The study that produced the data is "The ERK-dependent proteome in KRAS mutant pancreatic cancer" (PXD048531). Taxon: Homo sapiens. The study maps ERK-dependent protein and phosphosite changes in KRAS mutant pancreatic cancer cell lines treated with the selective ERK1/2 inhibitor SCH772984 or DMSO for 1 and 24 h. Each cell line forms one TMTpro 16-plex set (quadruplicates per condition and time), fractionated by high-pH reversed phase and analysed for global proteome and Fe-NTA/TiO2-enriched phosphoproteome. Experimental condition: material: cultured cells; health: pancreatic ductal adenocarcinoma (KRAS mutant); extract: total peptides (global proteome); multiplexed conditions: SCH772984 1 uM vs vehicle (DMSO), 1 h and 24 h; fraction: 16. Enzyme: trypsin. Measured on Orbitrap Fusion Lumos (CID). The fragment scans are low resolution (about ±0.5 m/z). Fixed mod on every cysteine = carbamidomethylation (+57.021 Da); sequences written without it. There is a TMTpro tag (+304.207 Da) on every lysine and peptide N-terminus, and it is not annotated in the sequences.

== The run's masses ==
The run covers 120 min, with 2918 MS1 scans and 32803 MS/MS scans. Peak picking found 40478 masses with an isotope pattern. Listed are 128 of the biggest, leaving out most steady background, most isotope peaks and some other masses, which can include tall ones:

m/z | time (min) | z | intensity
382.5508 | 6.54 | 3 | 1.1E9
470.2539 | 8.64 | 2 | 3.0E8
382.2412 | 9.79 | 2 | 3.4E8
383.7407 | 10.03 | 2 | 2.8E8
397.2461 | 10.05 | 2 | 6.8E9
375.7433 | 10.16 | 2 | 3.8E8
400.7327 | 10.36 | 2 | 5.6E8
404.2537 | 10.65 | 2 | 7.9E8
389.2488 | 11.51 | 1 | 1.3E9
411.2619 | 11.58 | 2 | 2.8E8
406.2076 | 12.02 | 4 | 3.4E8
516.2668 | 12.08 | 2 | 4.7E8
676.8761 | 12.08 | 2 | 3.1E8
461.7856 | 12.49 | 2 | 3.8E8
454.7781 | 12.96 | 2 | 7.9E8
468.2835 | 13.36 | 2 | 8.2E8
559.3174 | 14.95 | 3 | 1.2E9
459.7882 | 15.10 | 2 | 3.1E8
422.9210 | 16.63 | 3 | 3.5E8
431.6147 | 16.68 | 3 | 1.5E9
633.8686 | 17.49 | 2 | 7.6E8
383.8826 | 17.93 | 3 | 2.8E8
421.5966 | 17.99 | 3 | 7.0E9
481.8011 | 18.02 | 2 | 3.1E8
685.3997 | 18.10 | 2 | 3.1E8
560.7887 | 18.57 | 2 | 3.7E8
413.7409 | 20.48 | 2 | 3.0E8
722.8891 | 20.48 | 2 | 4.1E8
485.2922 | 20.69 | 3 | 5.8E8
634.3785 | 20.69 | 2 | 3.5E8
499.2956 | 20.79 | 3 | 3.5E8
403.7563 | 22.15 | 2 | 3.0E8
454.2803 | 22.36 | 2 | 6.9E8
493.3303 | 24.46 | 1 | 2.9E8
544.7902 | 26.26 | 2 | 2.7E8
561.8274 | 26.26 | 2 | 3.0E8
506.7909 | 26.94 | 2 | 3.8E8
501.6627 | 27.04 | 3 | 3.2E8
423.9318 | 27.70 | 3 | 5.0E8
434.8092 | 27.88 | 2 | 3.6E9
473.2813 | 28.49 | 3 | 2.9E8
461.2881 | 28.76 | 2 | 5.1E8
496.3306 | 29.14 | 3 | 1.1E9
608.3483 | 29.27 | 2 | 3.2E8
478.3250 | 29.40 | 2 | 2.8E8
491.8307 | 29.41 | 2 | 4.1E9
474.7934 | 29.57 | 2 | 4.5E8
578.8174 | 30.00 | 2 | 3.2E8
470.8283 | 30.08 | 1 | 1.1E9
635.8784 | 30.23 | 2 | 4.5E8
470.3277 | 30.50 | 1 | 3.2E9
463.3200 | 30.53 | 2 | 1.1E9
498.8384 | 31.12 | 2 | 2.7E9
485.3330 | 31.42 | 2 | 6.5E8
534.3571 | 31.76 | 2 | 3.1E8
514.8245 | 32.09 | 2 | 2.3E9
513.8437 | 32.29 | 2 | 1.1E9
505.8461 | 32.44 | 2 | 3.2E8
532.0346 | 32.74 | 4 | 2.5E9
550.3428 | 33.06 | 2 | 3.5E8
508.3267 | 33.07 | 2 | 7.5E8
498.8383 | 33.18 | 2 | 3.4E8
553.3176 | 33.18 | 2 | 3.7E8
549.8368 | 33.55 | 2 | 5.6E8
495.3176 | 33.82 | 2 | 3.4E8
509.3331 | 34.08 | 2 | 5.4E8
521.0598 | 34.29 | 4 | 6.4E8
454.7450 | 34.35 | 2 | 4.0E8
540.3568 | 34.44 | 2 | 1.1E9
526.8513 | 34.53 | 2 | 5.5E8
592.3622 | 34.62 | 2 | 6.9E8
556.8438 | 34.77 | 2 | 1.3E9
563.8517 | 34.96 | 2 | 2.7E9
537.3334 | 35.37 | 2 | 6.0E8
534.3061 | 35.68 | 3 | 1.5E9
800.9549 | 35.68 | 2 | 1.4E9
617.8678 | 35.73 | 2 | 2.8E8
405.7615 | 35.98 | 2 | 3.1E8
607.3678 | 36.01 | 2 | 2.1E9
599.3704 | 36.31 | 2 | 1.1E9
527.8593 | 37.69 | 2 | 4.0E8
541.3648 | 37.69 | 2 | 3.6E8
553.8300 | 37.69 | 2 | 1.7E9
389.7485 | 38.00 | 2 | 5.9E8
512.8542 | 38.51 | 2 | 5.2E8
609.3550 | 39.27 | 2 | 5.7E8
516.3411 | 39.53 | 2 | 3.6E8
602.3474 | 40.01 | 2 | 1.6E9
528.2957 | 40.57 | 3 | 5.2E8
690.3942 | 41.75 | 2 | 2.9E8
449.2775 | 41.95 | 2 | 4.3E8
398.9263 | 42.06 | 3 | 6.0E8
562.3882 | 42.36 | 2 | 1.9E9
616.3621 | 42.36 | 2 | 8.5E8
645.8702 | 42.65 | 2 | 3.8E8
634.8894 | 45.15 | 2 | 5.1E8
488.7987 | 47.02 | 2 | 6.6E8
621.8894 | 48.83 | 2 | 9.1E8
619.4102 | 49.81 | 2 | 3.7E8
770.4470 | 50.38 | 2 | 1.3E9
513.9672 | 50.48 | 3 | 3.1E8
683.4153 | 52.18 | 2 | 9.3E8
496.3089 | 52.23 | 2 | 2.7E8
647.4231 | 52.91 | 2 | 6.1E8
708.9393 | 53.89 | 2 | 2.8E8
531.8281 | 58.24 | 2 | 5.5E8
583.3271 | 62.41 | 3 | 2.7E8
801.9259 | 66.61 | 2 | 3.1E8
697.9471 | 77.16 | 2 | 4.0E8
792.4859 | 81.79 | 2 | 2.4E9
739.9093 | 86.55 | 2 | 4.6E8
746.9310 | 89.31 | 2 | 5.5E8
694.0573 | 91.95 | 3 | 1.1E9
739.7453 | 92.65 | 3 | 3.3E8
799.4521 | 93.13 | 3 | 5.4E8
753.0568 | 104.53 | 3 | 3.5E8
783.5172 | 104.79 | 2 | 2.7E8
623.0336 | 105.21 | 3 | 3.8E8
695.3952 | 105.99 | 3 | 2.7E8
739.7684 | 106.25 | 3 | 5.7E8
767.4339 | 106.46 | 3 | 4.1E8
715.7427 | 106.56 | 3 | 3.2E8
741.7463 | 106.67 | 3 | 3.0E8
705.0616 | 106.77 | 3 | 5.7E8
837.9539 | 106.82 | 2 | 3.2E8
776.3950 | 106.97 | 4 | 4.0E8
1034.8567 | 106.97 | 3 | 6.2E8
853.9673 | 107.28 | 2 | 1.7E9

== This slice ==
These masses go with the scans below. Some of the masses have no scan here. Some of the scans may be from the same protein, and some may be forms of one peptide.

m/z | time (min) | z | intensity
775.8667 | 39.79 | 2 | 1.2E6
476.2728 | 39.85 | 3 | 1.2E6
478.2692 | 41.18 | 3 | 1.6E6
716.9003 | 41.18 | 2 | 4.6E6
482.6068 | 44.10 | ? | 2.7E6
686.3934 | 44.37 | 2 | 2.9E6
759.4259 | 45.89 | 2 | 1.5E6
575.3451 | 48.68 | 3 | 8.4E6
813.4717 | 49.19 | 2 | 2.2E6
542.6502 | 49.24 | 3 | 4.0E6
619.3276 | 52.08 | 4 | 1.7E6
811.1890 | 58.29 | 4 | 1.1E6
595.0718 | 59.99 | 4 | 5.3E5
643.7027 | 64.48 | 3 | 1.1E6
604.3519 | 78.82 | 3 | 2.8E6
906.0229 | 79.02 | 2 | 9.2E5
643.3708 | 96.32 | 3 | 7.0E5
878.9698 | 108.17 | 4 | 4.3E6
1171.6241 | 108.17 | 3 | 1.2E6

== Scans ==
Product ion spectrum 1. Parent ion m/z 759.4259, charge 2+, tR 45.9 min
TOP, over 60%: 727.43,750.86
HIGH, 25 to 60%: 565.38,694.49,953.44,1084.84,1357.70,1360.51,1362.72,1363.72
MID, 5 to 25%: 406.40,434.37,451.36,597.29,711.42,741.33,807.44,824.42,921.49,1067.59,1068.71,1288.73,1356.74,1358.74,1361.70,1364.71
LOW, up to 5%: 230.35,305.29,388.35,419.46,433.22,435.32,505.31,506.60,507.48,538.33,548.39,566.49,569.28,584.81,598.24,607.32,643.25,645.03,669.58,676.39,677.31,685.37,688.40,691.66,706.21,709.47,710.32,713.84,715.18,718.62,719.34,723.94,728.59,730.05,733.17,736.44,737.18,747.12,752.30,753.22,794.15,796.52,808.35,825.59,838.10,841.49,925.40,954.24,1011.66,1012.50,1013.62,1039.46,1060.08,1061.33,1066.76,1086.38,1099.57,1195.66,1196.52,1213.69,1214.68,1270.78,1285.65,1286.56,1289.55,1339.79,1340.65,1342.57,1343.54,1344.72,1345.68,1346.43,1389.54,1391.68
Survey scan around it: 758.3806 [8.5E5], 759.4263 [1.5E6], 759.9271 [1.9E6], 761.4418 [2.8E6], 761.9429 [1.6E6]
Annotated peaks:
451.36 → y1
565.38 → y2
694.49 → y3
921.49 → y5
1084.84 → y6
434.37 → b1
597.29 → b2
711.42 → b3
824.42 → b4
953.44 → b5
1067.59 → b6
676.39 → y3-H2O
406.40 → a1
569.28 → a2
796.52 → a4
807.44 → y4 or b4-NH3
750.86 → parent-H2O++
435.32 → b1 13C
566.49 → y2 13C
598.24 → b2 13C
825.59 → b4 13C
954.24 → b5 13C
1068.71 → b6 13C
Peptide matches:
* EYNIENK [firm, 99%]

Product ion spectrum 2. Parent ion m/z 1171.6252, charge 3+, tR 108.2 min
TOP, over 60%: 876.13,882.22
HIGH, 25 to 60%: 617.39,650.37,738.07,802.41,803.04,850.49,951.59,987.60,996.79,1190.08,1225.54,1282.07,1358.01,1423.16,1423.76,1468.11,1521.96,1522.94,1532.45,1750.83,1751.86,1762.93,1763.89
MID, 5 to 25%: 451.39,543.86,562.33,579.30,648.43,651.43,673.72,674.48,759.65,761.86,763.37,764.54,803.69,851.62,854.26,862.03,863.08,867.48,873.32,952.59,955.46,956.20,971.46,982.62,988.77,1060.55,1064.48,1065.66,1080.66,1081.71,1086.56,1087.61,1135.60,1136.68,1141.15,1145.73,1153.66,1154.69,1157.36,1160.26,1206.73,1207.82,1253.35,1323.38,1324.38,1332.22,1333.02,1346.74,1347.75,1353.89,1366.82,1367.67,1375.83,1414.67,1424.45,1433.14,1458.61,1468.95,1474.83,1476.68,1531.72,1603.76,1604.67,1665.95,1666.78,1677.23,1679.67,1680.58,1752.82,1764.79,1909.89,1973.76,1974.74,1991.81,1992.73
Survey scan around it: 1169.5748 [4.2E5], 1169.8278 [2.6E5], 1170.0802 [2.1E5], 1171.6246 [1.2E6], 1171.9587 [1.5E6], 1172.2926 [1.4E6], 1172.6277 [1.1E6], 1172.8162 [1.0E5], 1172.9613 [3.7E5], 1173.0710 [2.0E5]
Annotated peaks:
451.39 → y1
579.30 → y2
650.37 → y3
763.37 → y4
850.49 → y5
951.59 → y6
1135.60 → y8
1206.73 → y9
1353.89 → y10
1521.96 → y12
1665.95 → y14
1762.93 → y15
882.22 → y15++
955.46 → y16++
1433.14 → y24++
648.43 → b3
971.46 → b6
1086.56 → b7
543.86 → b7++
617.39 → b8++
1346.74 → b9
673.72 → b9++
1474.83 → b10
738.07 → b10++
1603.76 → b11
802.41 → b11++
1750.83 → b12
876.13 → b12++
1991.81 → b15
996.79 → b15++
1080.66 → b17++
1190.08 → b19++
1225.54 → b20++
1282.07 → b21++
1332.22 → b22++
1375.83 → b23++
1468.11 → b25++
1531.72 → b26++
562.33 → y2-NH3
987.60 → b15-H2O++
1323.38 → b22-H2O++
1366.82 → b23-H2O++
1423.16 → b24-H2O++
651.43 → y3 13C
764.54 → y4 13C
851.62 → y5 13C
952.59 → y6 13C
1087.61 → b7 13C
1136.68 → y8 13C
1207.82 → y9 13C
1347.75 → b9 13C
1522.94 → y12 13C
1604.67 → b11 13C
1666.78 → y14 13C
1751.86 → b12 13C
1763.89 → y15 13C
1992.73 → b15 13C
Peptide matches:
* TLEEGHDFIQEFPGSPAFAALTSIAQK [firm, 99%]

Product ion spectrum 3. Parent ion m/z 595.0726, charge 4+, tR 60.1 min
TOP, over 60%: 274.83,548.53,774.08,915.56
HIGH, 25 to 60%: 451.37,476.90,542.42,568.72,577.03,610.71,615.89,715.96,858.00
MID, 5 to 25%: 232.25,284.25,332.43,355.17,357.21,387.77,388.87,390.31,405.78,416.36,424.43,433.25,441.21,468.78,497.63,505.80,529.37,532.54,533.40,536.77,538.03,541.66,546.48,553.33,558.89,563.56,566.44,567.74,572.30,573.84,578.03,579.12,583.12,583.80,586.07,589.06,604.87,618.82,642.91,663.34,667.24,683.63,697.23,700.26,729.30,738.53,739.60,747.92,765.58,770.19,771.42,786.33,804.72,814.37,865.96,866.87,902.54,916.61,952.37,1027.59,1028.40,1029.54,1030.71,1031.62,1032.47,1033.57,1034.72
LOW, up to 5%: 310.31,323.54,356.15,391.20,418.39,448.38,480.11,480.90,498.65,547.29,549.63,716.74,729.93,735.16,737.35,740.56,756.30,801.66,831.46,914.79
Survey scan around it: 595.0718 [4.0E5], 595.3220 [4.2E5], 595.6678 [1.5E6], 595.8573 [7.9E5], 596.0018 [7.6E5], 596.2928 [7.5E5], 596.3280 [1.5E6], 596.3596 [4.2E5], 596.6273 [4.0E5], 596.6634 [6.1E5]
Annotated peaks:
451.37 → y1
548.53 → y2
274.83 → y2++
831.46 → y5
416.36 → y5++
801.66 → y12++
774.08 → b11++
915.56 → b14++
332.43 → y3++ or b3++
663.34 → y3 or b3
858.00 → y13++ or b13++
549.63 → y2 13C
Peptide matches:
* TQELAFATHQDPADPK [firm, 99%]

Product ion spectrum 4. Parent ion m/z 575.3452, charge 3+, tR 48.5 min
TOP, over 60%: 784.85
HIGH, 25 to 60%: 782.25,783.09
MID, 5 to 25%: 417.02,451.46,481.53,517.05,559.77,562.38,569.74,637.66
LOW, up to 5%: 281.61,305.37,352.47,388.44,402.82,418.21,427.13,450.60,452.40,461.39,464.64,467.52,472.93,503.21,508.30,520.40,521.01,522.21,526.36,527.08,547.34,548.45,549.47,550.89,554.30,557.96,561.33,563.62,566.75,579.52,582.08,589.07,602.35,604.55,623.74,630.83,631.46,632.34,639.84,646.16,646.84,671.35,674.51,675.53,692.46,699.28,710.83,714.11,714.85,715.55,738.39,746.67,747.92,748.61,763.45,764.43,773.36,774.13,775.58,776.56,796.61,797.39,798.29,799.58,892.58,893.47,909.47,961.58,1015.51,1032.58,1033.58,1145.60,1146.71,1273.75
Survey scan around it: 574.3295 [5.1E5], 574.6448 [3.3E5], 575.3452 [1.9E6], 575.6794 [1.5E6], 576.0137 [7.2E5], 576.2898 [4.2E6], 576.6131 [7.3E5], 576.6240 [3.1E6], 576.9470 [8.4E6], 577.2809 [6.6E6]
Annotated peaks:
451.46 → y1
579.52 → y2
692.46 → y3
763.45 → y4
352.47 → b3++
417.02 → b4++
481.53 → b5++
1032.58 → b6
517.05 → b6++
637.66 → b8++
561.33 → y2-H2O
562.38 → y2-NH3
674.51 → y3-H2O
569.74 → parent-H2O+++
452.40 → y1 13C
675.53 → y3-H2O 13C
764.43 → y4 13C
1033.58 → b6 13C
Peptide matches:
* RLEEEALQK [firm, 98%]

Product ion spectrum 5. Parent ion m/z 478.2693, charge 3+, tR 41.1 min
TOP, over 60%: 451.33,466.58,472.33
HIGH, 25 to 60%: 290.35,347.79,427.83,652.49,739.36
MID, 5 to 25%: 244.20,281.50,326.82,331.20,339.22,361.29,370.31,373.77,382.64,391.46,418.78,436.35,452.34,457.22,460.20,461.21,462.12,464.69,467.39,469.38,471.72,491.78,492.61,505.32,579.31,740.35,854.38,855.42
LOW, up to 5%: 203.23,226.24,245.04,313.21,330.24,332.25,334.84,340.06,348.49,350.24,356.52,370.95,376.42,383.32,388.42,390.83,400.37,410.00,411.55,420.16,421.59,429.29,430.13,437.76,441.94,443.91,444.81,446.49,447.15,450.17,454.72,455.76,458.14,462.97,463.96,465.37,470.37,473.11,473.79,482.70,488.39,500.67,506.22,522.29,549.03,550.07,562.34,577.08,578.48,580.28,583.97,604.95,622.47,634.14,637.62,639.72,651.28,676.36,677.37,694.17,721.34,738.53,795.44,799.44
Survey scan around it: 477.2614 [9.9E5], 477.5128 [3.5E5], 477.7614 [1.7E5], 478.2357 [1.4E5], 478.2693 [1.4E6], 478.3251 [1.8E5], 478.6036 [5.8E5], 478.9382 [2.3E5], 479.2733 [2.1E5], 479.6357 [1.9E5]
Annotated peaks:
451.33 → y1
579.31 → y2
290.35 → y2++
347.79 → y3++
391.46 → y4++
464.69 → y5++
505.32 → b2
652.49 → b3
326.82 → b3++
739.36 → b4
370.31 → b4++
854.38 → b5
427.83 → b5++
491.78 → b6++
562.34 → y2-NH3
677.37 → y3-NH3
721.34 → b4-H2O
418.78 → b5-H2O++
472.33 → parent-H2O+++
452.34 → y1 13C
506.22 → b2 13C
580.28 → y2 13C
740.35 → b4 13C
855.42 → b5 13C
Peptide matches:
* AEFSDQK [firm, 99%]

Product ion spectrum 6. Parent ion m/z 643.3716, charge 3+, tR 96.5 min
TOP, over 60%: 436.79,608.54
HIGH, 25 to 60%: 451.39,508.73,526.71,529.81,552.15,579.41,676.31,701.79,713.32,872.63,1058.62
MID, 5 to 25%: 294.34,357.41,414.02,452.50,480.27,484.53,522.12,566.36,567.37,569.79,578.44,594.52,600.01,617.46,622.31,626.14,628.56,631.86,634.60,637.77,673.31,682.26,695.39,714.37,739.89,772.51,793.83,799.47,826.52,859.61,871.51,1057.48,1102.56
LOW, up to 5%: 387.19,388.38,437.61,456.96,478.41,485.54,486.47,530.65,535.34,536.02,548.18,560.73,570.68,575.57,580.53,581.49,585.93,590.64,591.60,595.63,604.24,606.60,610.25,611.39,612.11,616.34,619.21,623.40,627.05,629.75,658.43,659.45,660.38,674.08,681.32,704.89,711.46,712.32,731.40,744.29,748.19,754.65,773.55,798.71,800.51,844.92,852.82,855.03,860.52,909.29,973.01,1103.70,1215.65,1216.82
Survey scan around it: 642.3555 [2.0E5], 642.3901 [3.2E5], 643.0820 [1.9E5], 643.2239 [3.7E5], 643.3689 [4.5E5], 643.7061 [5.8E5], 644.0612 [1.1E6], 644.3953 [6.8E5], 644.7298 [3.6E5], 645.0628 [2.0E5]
Annotated peaks:
451.39 → y1
566.36 → y2
713.32 → y3
357.41 → y3++
826.52 → y4
414.02 → y4++
659.45 → b3
772.51 → b4
859.61 → b5
1102.56 → b7
552.15 → b7++
1215.65 → b8
608.54 → b8++
682.26 → b9++
739.89 → b10++
695.39 → y3-H2O
569.79 → y7-H2O++
637.77 → parent-H2O+++
452.50 → y1 13C
567.37 → y2 13C
714.37 → y3 13C
773.55 → b4 13C
860.52 → b5 13C
1103.70 → b7 13C
1216.82 → b8 13C
Peptide matches:
* LQLLSNEIM(ox)DK [firm, 99%]

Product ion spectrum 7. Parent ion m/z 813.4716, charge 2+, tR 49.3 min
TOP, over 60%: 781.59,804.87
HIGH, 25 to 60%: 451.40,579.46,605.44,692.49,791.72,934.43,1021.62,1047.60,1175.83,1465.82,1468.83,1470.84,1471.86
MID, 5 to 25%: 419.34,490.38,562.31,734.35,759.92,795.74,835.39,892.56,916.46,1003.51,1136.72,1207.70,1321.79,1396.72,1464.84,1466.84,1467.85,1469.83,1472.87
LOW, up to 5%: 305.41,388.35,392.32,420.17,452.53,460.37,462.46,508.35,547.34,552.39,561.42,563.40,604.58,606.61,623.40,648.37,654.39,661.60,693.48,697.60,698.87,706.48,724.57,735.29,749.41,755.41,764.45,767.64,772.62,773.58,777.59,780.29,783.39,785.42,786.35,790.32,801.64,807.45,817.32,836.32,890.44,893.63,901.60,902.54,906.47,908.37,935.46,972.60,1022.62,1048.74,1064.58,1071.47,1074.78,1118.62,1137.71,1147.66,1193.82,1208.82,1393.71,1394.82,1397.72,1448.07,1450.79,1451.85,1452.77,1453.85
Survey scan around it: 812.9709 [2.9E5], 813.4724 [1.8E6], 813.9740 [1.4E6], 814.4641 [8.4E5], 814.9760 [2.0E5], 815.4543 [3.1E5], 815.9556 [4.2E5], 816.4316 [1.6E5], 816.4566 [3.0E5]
Annotated peaks:
451.40 → y1
579.46 → y2
692.49 → y3
791.72 → y4
892.56 → y5
1021.62 → y6
1136.72 → y7
1207.70 → y8
419.34 → b1
490.38 → b2
605.44 → b3
734.35 → b4
835.39 → b5
934.43 → b6
1047.60 → b7
1175.83 → b8
561.42 → y2-H2O
562.31 → y2-NH3
916.46 → b6-H2O
906.47 → a6
804.87 → parent-H2O++
420.17 → b1 13C
452.53 → y1 13C
563.40 → y2-NH3 13C
606.61 → b3 13C
693.48 → y3 13C
735.29 → b4 13C
836.32 → b5 13C
893.63 → y5 13C
935.46 → b6 13C
1022.62 → y6 13C
1048.74 → b7 13C
1137.71 → y7 13C
1208.82 → y8 13C
Peptide matches:
* NADETVLQK [firm, 99%]

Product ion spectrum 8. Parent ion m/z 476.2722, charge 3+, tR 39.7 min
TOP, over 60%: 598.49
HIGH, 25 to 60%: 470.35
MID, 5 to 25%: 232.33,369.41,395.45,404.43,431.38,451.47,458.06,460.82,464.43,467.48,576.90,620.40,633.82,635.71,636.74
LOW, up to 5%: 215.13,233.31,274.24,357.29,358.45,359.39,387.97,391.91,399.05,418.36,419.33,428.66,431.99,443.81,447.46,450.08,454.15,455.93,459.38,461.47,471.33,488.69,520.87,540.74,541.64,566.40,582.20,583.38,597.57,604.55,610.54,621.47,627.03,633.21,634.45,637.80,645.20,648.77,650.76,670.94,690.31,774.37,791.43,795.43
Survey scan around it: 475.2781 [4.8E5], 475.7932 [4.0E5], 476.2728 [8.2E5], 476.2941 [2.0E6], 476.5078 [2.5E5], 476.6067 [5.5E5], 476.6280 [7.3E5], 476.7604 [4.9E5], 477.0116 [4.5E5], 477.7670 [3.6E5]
Annotated peaks:
451.47 → y1
566.40 → y2
404.43 → y5++
460.82 → y6++
620.40 → b3
359.39 → b4++
387.97 → b5++
431.38 → b6++
470.35 → parent-H2O+++
621.47 → b3 13C
Peptide matches:
* SDLPGSDK [firm, 99%]

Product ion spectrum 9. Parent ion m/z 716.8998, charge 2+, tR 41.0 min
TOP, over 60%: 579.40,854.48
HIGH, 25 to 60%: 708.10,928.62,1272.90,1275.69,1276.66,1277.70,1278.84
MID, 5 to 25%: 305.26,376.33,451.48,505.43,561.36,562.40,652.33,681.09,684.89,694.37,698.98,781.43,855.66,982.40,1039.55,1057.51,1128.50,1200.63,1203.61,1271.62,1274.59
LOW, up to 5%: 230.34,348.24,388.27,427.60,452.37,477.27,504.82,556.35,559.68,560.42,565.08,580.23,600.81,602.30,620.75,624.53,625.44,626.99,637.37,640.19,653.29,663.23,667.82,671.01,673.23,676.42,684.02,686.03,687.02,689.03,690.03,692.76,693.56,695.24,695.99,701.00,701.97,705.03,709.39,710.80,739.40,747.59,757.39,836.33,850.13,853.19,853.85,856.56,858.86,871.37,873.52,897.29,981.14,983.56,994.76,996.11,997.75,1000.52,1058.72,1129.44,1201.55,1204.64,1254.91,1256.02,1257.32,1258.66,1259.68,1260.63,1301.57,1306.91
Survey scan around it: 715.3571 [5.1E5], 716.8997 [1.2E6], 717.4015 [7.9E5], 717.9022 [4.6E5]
The same neutral mass as scan 5, in a different charge state and at about the same time. Recurring here: scan 5's b2, b3, b4, b5, y1 and y2.
Annotated peaks:
451.48 → y1
579.40 → y2
694.37 → y3
781.43 → y4
928.62 → y5
1057.51 → y6
376.33 → b1
505.43 → b2
652.33 → b3
739.40 → b4
854.48 → b5
982.40 → b6
561.36 → y2-H2O
562.40 → y2-NH3
1039.55 → y6-H2O
348.24 → a1
477.27 → a2
624.53 → a3
708.10 → parent-H2O++
452.37 → y1 13C
580.23 → y2 13C
653.29 → b3 13C
695.24 → y3 13C
855.66 → b5 13C
983.56 → b6 13C
Peptide matches:
* AEFSDQK [firm, 99%]

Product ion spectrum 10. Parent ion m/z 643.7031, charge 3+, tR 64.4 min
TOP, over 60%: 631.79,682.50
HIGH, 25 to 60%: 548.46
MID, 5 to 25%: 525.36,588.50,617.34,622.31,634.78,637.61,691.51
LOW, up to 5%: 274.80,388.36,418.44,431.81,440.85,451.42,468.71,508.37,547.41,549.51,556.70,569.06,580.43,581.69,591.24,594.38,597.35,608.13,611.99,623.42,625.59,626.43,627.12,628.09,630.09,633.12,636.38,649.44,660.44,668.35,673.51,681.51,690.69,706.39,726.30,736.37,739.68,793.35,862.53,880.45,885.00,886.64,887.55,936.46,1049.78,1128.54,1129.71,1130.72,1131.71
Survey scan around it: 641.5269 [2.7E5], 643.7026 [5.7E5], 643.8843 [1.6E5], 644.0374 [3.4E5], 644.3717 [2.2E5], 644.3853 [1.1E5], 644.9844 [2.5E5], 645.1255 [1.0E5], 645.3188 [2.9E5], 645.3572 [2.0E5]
Annotated peaks:
451.42 → y1
548.46 → y2
274.80 → y2++
726.30 → b4
1049.78 → b7
525.36 → b7++
569.06 → b8++
597.35 → b9++
691.51 → b11++
622.31 → b3-NH3
588.50 → b9-H2O++
631.79 → b10-H2O++
682.50 → b11-H2O++
549.51 → y2 13C
623.42 → b3-NH3 13C
Peptide matches:
* NYGSPLISGSTPK [firm, 99%]

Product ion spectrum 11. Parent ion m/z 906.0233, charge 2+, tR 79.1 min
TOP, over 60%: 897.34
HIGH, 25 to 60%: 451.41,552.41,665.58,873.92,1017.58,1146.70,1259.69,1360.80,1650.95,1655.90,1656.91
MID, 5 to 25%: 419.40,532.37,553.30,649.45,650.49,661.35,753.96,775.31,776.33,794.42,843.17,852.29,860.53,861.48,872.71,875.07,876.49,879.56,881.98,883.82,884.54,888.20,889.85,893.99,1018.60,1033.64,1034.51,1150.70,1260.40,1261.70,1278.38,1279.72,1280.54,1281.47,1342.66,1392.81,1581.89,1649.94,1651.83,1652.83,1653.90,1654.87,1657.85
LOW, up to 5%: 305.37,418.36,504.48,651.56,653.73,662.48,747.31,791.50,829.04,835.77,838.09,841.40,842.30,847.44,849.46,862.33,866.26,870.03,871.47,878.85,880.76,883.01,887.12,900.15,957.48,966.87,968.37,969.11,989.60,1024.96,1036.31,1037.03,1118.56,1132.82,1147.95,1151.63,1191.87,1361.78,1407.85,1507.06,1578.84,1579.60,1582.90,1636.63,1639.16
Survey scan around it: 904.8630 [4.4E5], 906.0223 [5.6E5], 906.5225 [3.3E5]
Annotated peaks:
451.41 → y1
552.41 → y2
665.58 → y3
794.42 → y4
1150.70 → y7
1279.72 → y8
1392.81 → y9
419.40 → b1
532.37 → b2
661.35 → b3
775.31 → b4
1017.58 → b6
1146.70 → b7
1259.69 → b8
1360.80 → b9
1132.82 → y7-H2O
1261.70 → y8-H2O
1342.66 → b9-H2O
504.48 → a2
876.49 → a5
989.60 → a6
897.34 → parent-H2O++
553.30 → y2 13C
662.48 → b3 13C
776.33 → b4 13C
1151.63 → y7 13C
1280.54 → y8 13C
1361.78 → b9 13C
Peptide matches:
* NLENELELTK [firm, 99%]

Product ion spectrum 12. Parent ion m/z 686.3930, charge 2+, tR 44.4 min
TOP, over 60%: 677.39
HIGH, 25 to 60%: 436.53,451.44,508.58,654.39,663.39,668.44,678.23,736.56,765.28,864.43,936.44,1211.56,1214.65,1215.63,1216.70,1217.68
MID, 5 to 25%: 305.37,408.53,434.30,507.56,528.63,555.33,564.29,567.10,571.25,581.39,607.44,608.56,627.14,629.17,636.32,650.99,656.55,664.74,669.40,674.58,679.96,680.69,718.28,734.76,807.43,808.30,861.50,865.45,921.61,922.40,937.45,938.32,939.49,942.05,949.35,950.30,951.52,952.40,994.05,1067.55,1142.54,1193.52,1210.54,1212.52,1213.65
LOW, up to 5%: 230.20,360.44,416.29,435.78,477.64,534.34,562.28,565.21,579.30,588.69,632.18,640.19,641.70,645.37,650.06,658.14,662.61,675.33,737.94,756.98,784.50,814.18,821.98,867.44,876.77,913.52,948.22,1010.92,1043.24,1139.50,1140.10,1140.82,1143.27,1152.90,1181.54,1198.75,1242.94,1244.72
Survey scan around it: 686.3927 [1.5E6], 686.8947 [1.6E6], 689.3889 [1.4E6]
Annotated peaks:
451.44 → y1
508.58 → y2
607.44 → y3
736.56 → y4
936.44 → y6
436.53 → b1
507.56 → b2
636.32 → b3
765.28 → b4
864.43 → b5
921.61 → b6
434.30 → y1-NH3
677.39 → parent-H2O++
937.45 → y6 13C
Peptide matches:
* MAEEVGK [good, 95%]

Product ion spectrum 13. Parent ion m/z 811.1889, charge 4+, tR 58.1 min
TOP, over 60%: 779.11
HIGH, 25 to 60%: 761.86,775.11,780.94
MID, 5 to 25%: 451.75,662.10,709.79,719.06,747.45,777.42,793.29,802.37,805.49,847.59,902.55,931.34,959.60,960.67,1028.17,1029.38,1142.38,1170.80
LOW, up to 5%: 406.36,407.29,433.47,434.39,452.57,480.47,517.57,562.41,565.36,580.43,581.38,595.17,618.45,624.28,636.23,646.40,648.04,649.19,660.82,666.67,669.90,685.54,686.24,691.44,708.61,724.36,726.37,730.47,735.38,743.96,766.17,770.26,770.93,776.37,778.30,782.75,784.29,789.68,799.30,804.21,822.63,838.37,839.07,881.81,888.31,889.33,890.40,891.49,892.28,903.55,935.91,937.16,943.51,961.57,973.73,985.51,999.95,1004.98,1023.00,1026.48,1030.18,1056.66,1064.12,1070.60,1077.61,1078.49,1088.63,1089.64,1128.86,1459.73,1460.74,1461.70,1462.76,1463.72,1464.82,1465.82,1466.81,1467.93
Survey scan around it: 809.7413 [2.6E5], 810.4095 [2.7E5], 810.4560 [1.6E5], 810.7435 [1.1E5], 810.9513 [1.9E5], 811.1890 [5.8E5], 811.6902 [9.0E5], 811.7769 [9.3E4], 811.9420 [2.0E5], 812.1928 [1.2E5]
Annotated peaks:
580.43 → y2
805.49 → y4
902.55 → y5
451.75 → y5++
959.60 → y6
480.47 → y6++
1088.63 → y7
847.59 → y13++
777.42 → b4
662.10 → b6++
775.11 → b8++
1028.17 → b13++
1077.61 → b14++
719.06 → b14+++
1142.38 → b15++
761.86 → b15+++
1170.80 → b16++
780.94 → b16+++
691.44 → y3-NH3
779.11 → y16-H2O+++
581.38 → y2 13C
778.30 → b4 13C
903.55 → y5 13C
1089.64 → y7 13C
Peptide matches:
* EPMDLKPEPHSQGVEGPPQEK [firm, 99%]

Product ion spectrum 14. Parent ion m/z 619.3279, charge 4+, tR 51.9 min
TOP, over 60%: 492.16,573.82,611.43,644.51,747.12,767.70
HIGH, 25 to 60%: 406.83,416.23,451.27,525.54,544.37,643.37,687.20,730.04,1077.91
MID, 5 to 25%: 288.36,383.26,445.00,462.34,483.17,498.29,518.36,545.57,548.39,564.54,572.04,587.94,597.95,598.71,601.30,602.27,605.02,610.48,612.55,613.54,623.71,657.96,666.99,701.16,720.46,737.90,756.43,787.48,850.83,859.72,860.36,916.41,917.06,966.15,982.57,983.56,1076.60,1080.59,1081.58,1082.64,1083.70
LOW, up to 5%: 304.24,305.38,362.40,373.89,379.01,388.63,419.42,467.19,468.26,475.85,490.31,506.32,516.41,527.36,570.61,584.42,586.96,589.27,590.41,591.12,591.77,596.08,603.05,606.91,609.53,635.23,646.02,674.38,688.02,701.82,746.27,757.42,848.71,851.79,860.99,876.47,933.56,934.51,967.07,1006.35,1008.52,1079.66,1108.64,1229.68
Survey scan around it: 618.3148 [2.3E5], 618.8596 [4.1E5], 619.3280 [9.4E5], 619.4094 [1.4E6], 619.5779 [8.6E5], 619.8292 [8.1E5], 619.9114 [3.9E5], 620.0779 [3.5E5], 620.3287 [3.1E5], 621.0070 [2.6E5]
Annotated peaks:
416.23 → y3
544.37 → y4
643.37 → y5
756.43 → y6
982.57 → y8
572.04 → y9++
1229.68 → y10
525.54 → b7++
623.71 → b9++
666.99 → b10++
445.00 → b10+++
747.12 → b11++
859.72 → b13++
916.41 → b14++
611.43 → b14+++
644.51 → b15+++
687.20 → b16+++
730.04 → b17+++
767.70 → b18+++
657.96 → b10-H2O++
737.90 → b11-H2O++
584.42 → a3
573.82 → b8++ or b13+++
545.57 → y4 13C
757.42 → y6 13C
983.56 → y8 13C
Peptide matches:
* VAHHGENPVSCPELVQQLR [firm, 99%]

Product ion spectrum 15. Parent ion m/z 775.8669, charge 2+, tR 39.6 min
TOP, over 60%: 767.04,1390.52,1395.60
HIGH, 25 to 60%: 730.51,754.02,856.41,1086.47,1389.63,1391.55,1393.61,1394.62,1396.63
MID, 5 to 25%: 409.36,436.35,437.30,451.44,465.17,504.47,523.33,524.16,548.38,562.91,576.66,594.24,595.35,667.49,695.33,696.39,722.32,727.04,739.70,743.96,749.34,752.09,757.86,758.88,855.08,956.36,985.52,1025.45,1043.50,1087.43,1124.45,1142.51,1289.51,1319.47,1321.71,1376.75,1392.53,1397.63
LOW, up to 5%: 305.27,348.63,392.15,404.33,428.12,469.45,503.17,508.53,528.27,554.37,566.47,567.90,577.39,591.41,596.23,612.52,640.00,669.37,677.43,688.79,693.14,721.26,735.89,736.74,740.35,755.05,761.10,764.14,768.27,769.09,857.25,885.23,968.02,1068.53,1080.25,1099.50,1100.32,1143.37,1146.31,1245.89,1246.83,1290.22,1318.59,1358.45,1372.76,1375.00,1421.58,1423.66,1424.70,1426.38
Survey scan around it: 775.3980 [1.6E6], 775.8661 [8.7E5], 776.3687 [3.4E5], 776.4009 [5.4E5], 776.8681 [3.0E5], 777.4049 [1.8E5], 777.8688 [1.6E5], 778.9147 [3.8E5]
Annotated peaks:
409.36 → y3
595.35 → y5
696.39 → y6
348.63 → y6++
856.41 → y7
985.52 → y8
1086.47 → y9
465.17 → b1
695.33 → b3
956.36 → b5
1043.50 → b6
1142.51 → b7
1289.51 → b8
1376.75 → b9
392.15 → y3-NH3
577.39 → y5-H2O
1068.53 → y9-H2O
1025.45 → b6-H2O
1124.45 → b7-H2O
437.30 → a1
767.04 → parent-H2O++
596.23 → y5 13C
857.25 → y7 13C
1087.43 → y9 13C
1143.37 → b7 13C
Peptide matches:
* CTECTSVFSR [firm, 99%]

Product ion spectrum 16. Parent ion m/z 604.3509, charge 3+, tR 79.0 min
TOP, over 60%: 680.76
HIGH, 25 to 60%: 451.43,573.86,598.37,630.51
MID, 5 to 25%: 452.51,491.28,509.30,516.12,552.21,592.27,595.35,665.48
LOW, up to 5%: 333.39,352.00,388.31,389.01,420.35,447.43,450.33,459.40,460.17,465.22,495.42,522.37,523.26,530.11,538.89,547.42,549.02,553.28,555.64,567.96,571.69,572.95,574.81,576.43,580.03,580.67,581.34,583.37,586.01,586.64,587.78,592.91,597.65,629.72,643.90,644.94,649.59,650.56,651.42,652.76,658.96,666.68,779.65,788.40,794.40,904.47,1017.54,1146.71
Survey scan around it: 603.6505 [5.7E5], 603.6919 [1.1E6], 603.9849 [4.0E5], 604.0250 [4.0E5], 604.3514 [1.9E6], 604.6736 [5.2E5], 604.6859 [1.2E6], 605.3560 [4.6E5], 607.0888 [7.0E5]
The same neutral mass as scan 11, in a different charge state and at about the same time. Recurring here: that scan's b7, y1, y2 and y3.
Annotated peaks:
451.43 → y1
552.21 → y2
665.48 → y3
509.30 → b6++
1146.71 → b7
573.86 → b7++
630.51 → b8++
680.76 → b9++
598.37 → parent-H2O+++
452.51 → y1 13C
553.28 → y2 13C
666.68 → y3 13C
Peptide matches:
* NLENELELTK [firm, 99%]

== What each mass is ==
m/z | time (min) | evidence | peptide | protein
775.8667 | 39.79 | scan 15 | CTECTSVFSR | NUBP2
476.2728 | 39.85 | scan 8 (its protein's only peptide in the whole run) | SDLPGSDK | NHERF2 (rests on one peptide)
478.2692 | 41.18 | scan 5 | AEFSDQK | CENPF
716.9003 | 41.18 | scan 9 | AEFSDQK | CENPF
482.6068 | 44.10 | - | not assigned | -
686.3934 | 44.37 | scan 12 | MAEEVGK | CENPF
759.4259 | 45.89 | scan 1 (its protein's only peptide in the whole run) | EYNIENK | IKBIP (rests on one peptide)
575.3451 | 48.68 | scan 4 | RLEEEALQK | ARHGAP29
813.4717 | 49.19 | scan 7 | NADETVLQK | DOCK7
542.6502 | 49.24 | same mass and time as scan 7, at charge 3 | NADETVLQK | DOCK7
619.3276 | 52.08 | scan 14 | VAHHGENPVSCPELVQQLR | MED1
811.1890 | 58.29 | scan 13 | EPMDLKPEPHSQGVEGPPQEK | RNF25
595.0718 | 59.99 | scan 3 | TQELAFATHQDPADPK | DOCK7
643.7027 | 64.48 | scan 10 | NYGSPLISGSTPK | MED1
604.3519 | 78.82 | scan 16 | NLENELELTK | CENPF
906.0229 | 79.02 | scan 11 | NLENELELTK | CENPF
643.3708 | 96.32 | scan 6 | LQLLSNEIM(ox)DK | CENPF
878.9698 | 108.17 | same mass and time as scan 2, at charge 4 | TLEEGHDFIQEFPGSPAFAALTSIAQK | NUBP2
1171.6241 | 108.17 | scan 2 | TLEEGHDFIQEFPGSPAFAALTSIAQK | NUBP2

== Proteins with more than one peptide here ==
- Scans 2 and 15: 2 peptides of Cytosolic Fe-S cluster assembly factor NUBP2 (NUBP2, Q9Y5Y2). These scans cover residues 199-208 and 235-261 of its 271 residues.
- Scans 3 and 7: 2 peptides of Dedicator of cytokinesis protein 7 (DOCK7, Q96N67). These scans cover residues 1338-1346 and 2004-2019 of its 2140 residues.
- Scans 5, 6, 9, 11, 12 and 16: 4 peptides of Centromere protein F (CENPF, P49454). These scans cover residues 707-713, 739-749, 1335-1341 and 2592-2601 of its 3114 residues.
- Scans 10 and 14: 2 peptides of Mediator of RNA polymerase II transcription subunit 1 (MED1, Q15648). These scans cover residues 125-143 and 1430-1442 of its 1581 residues.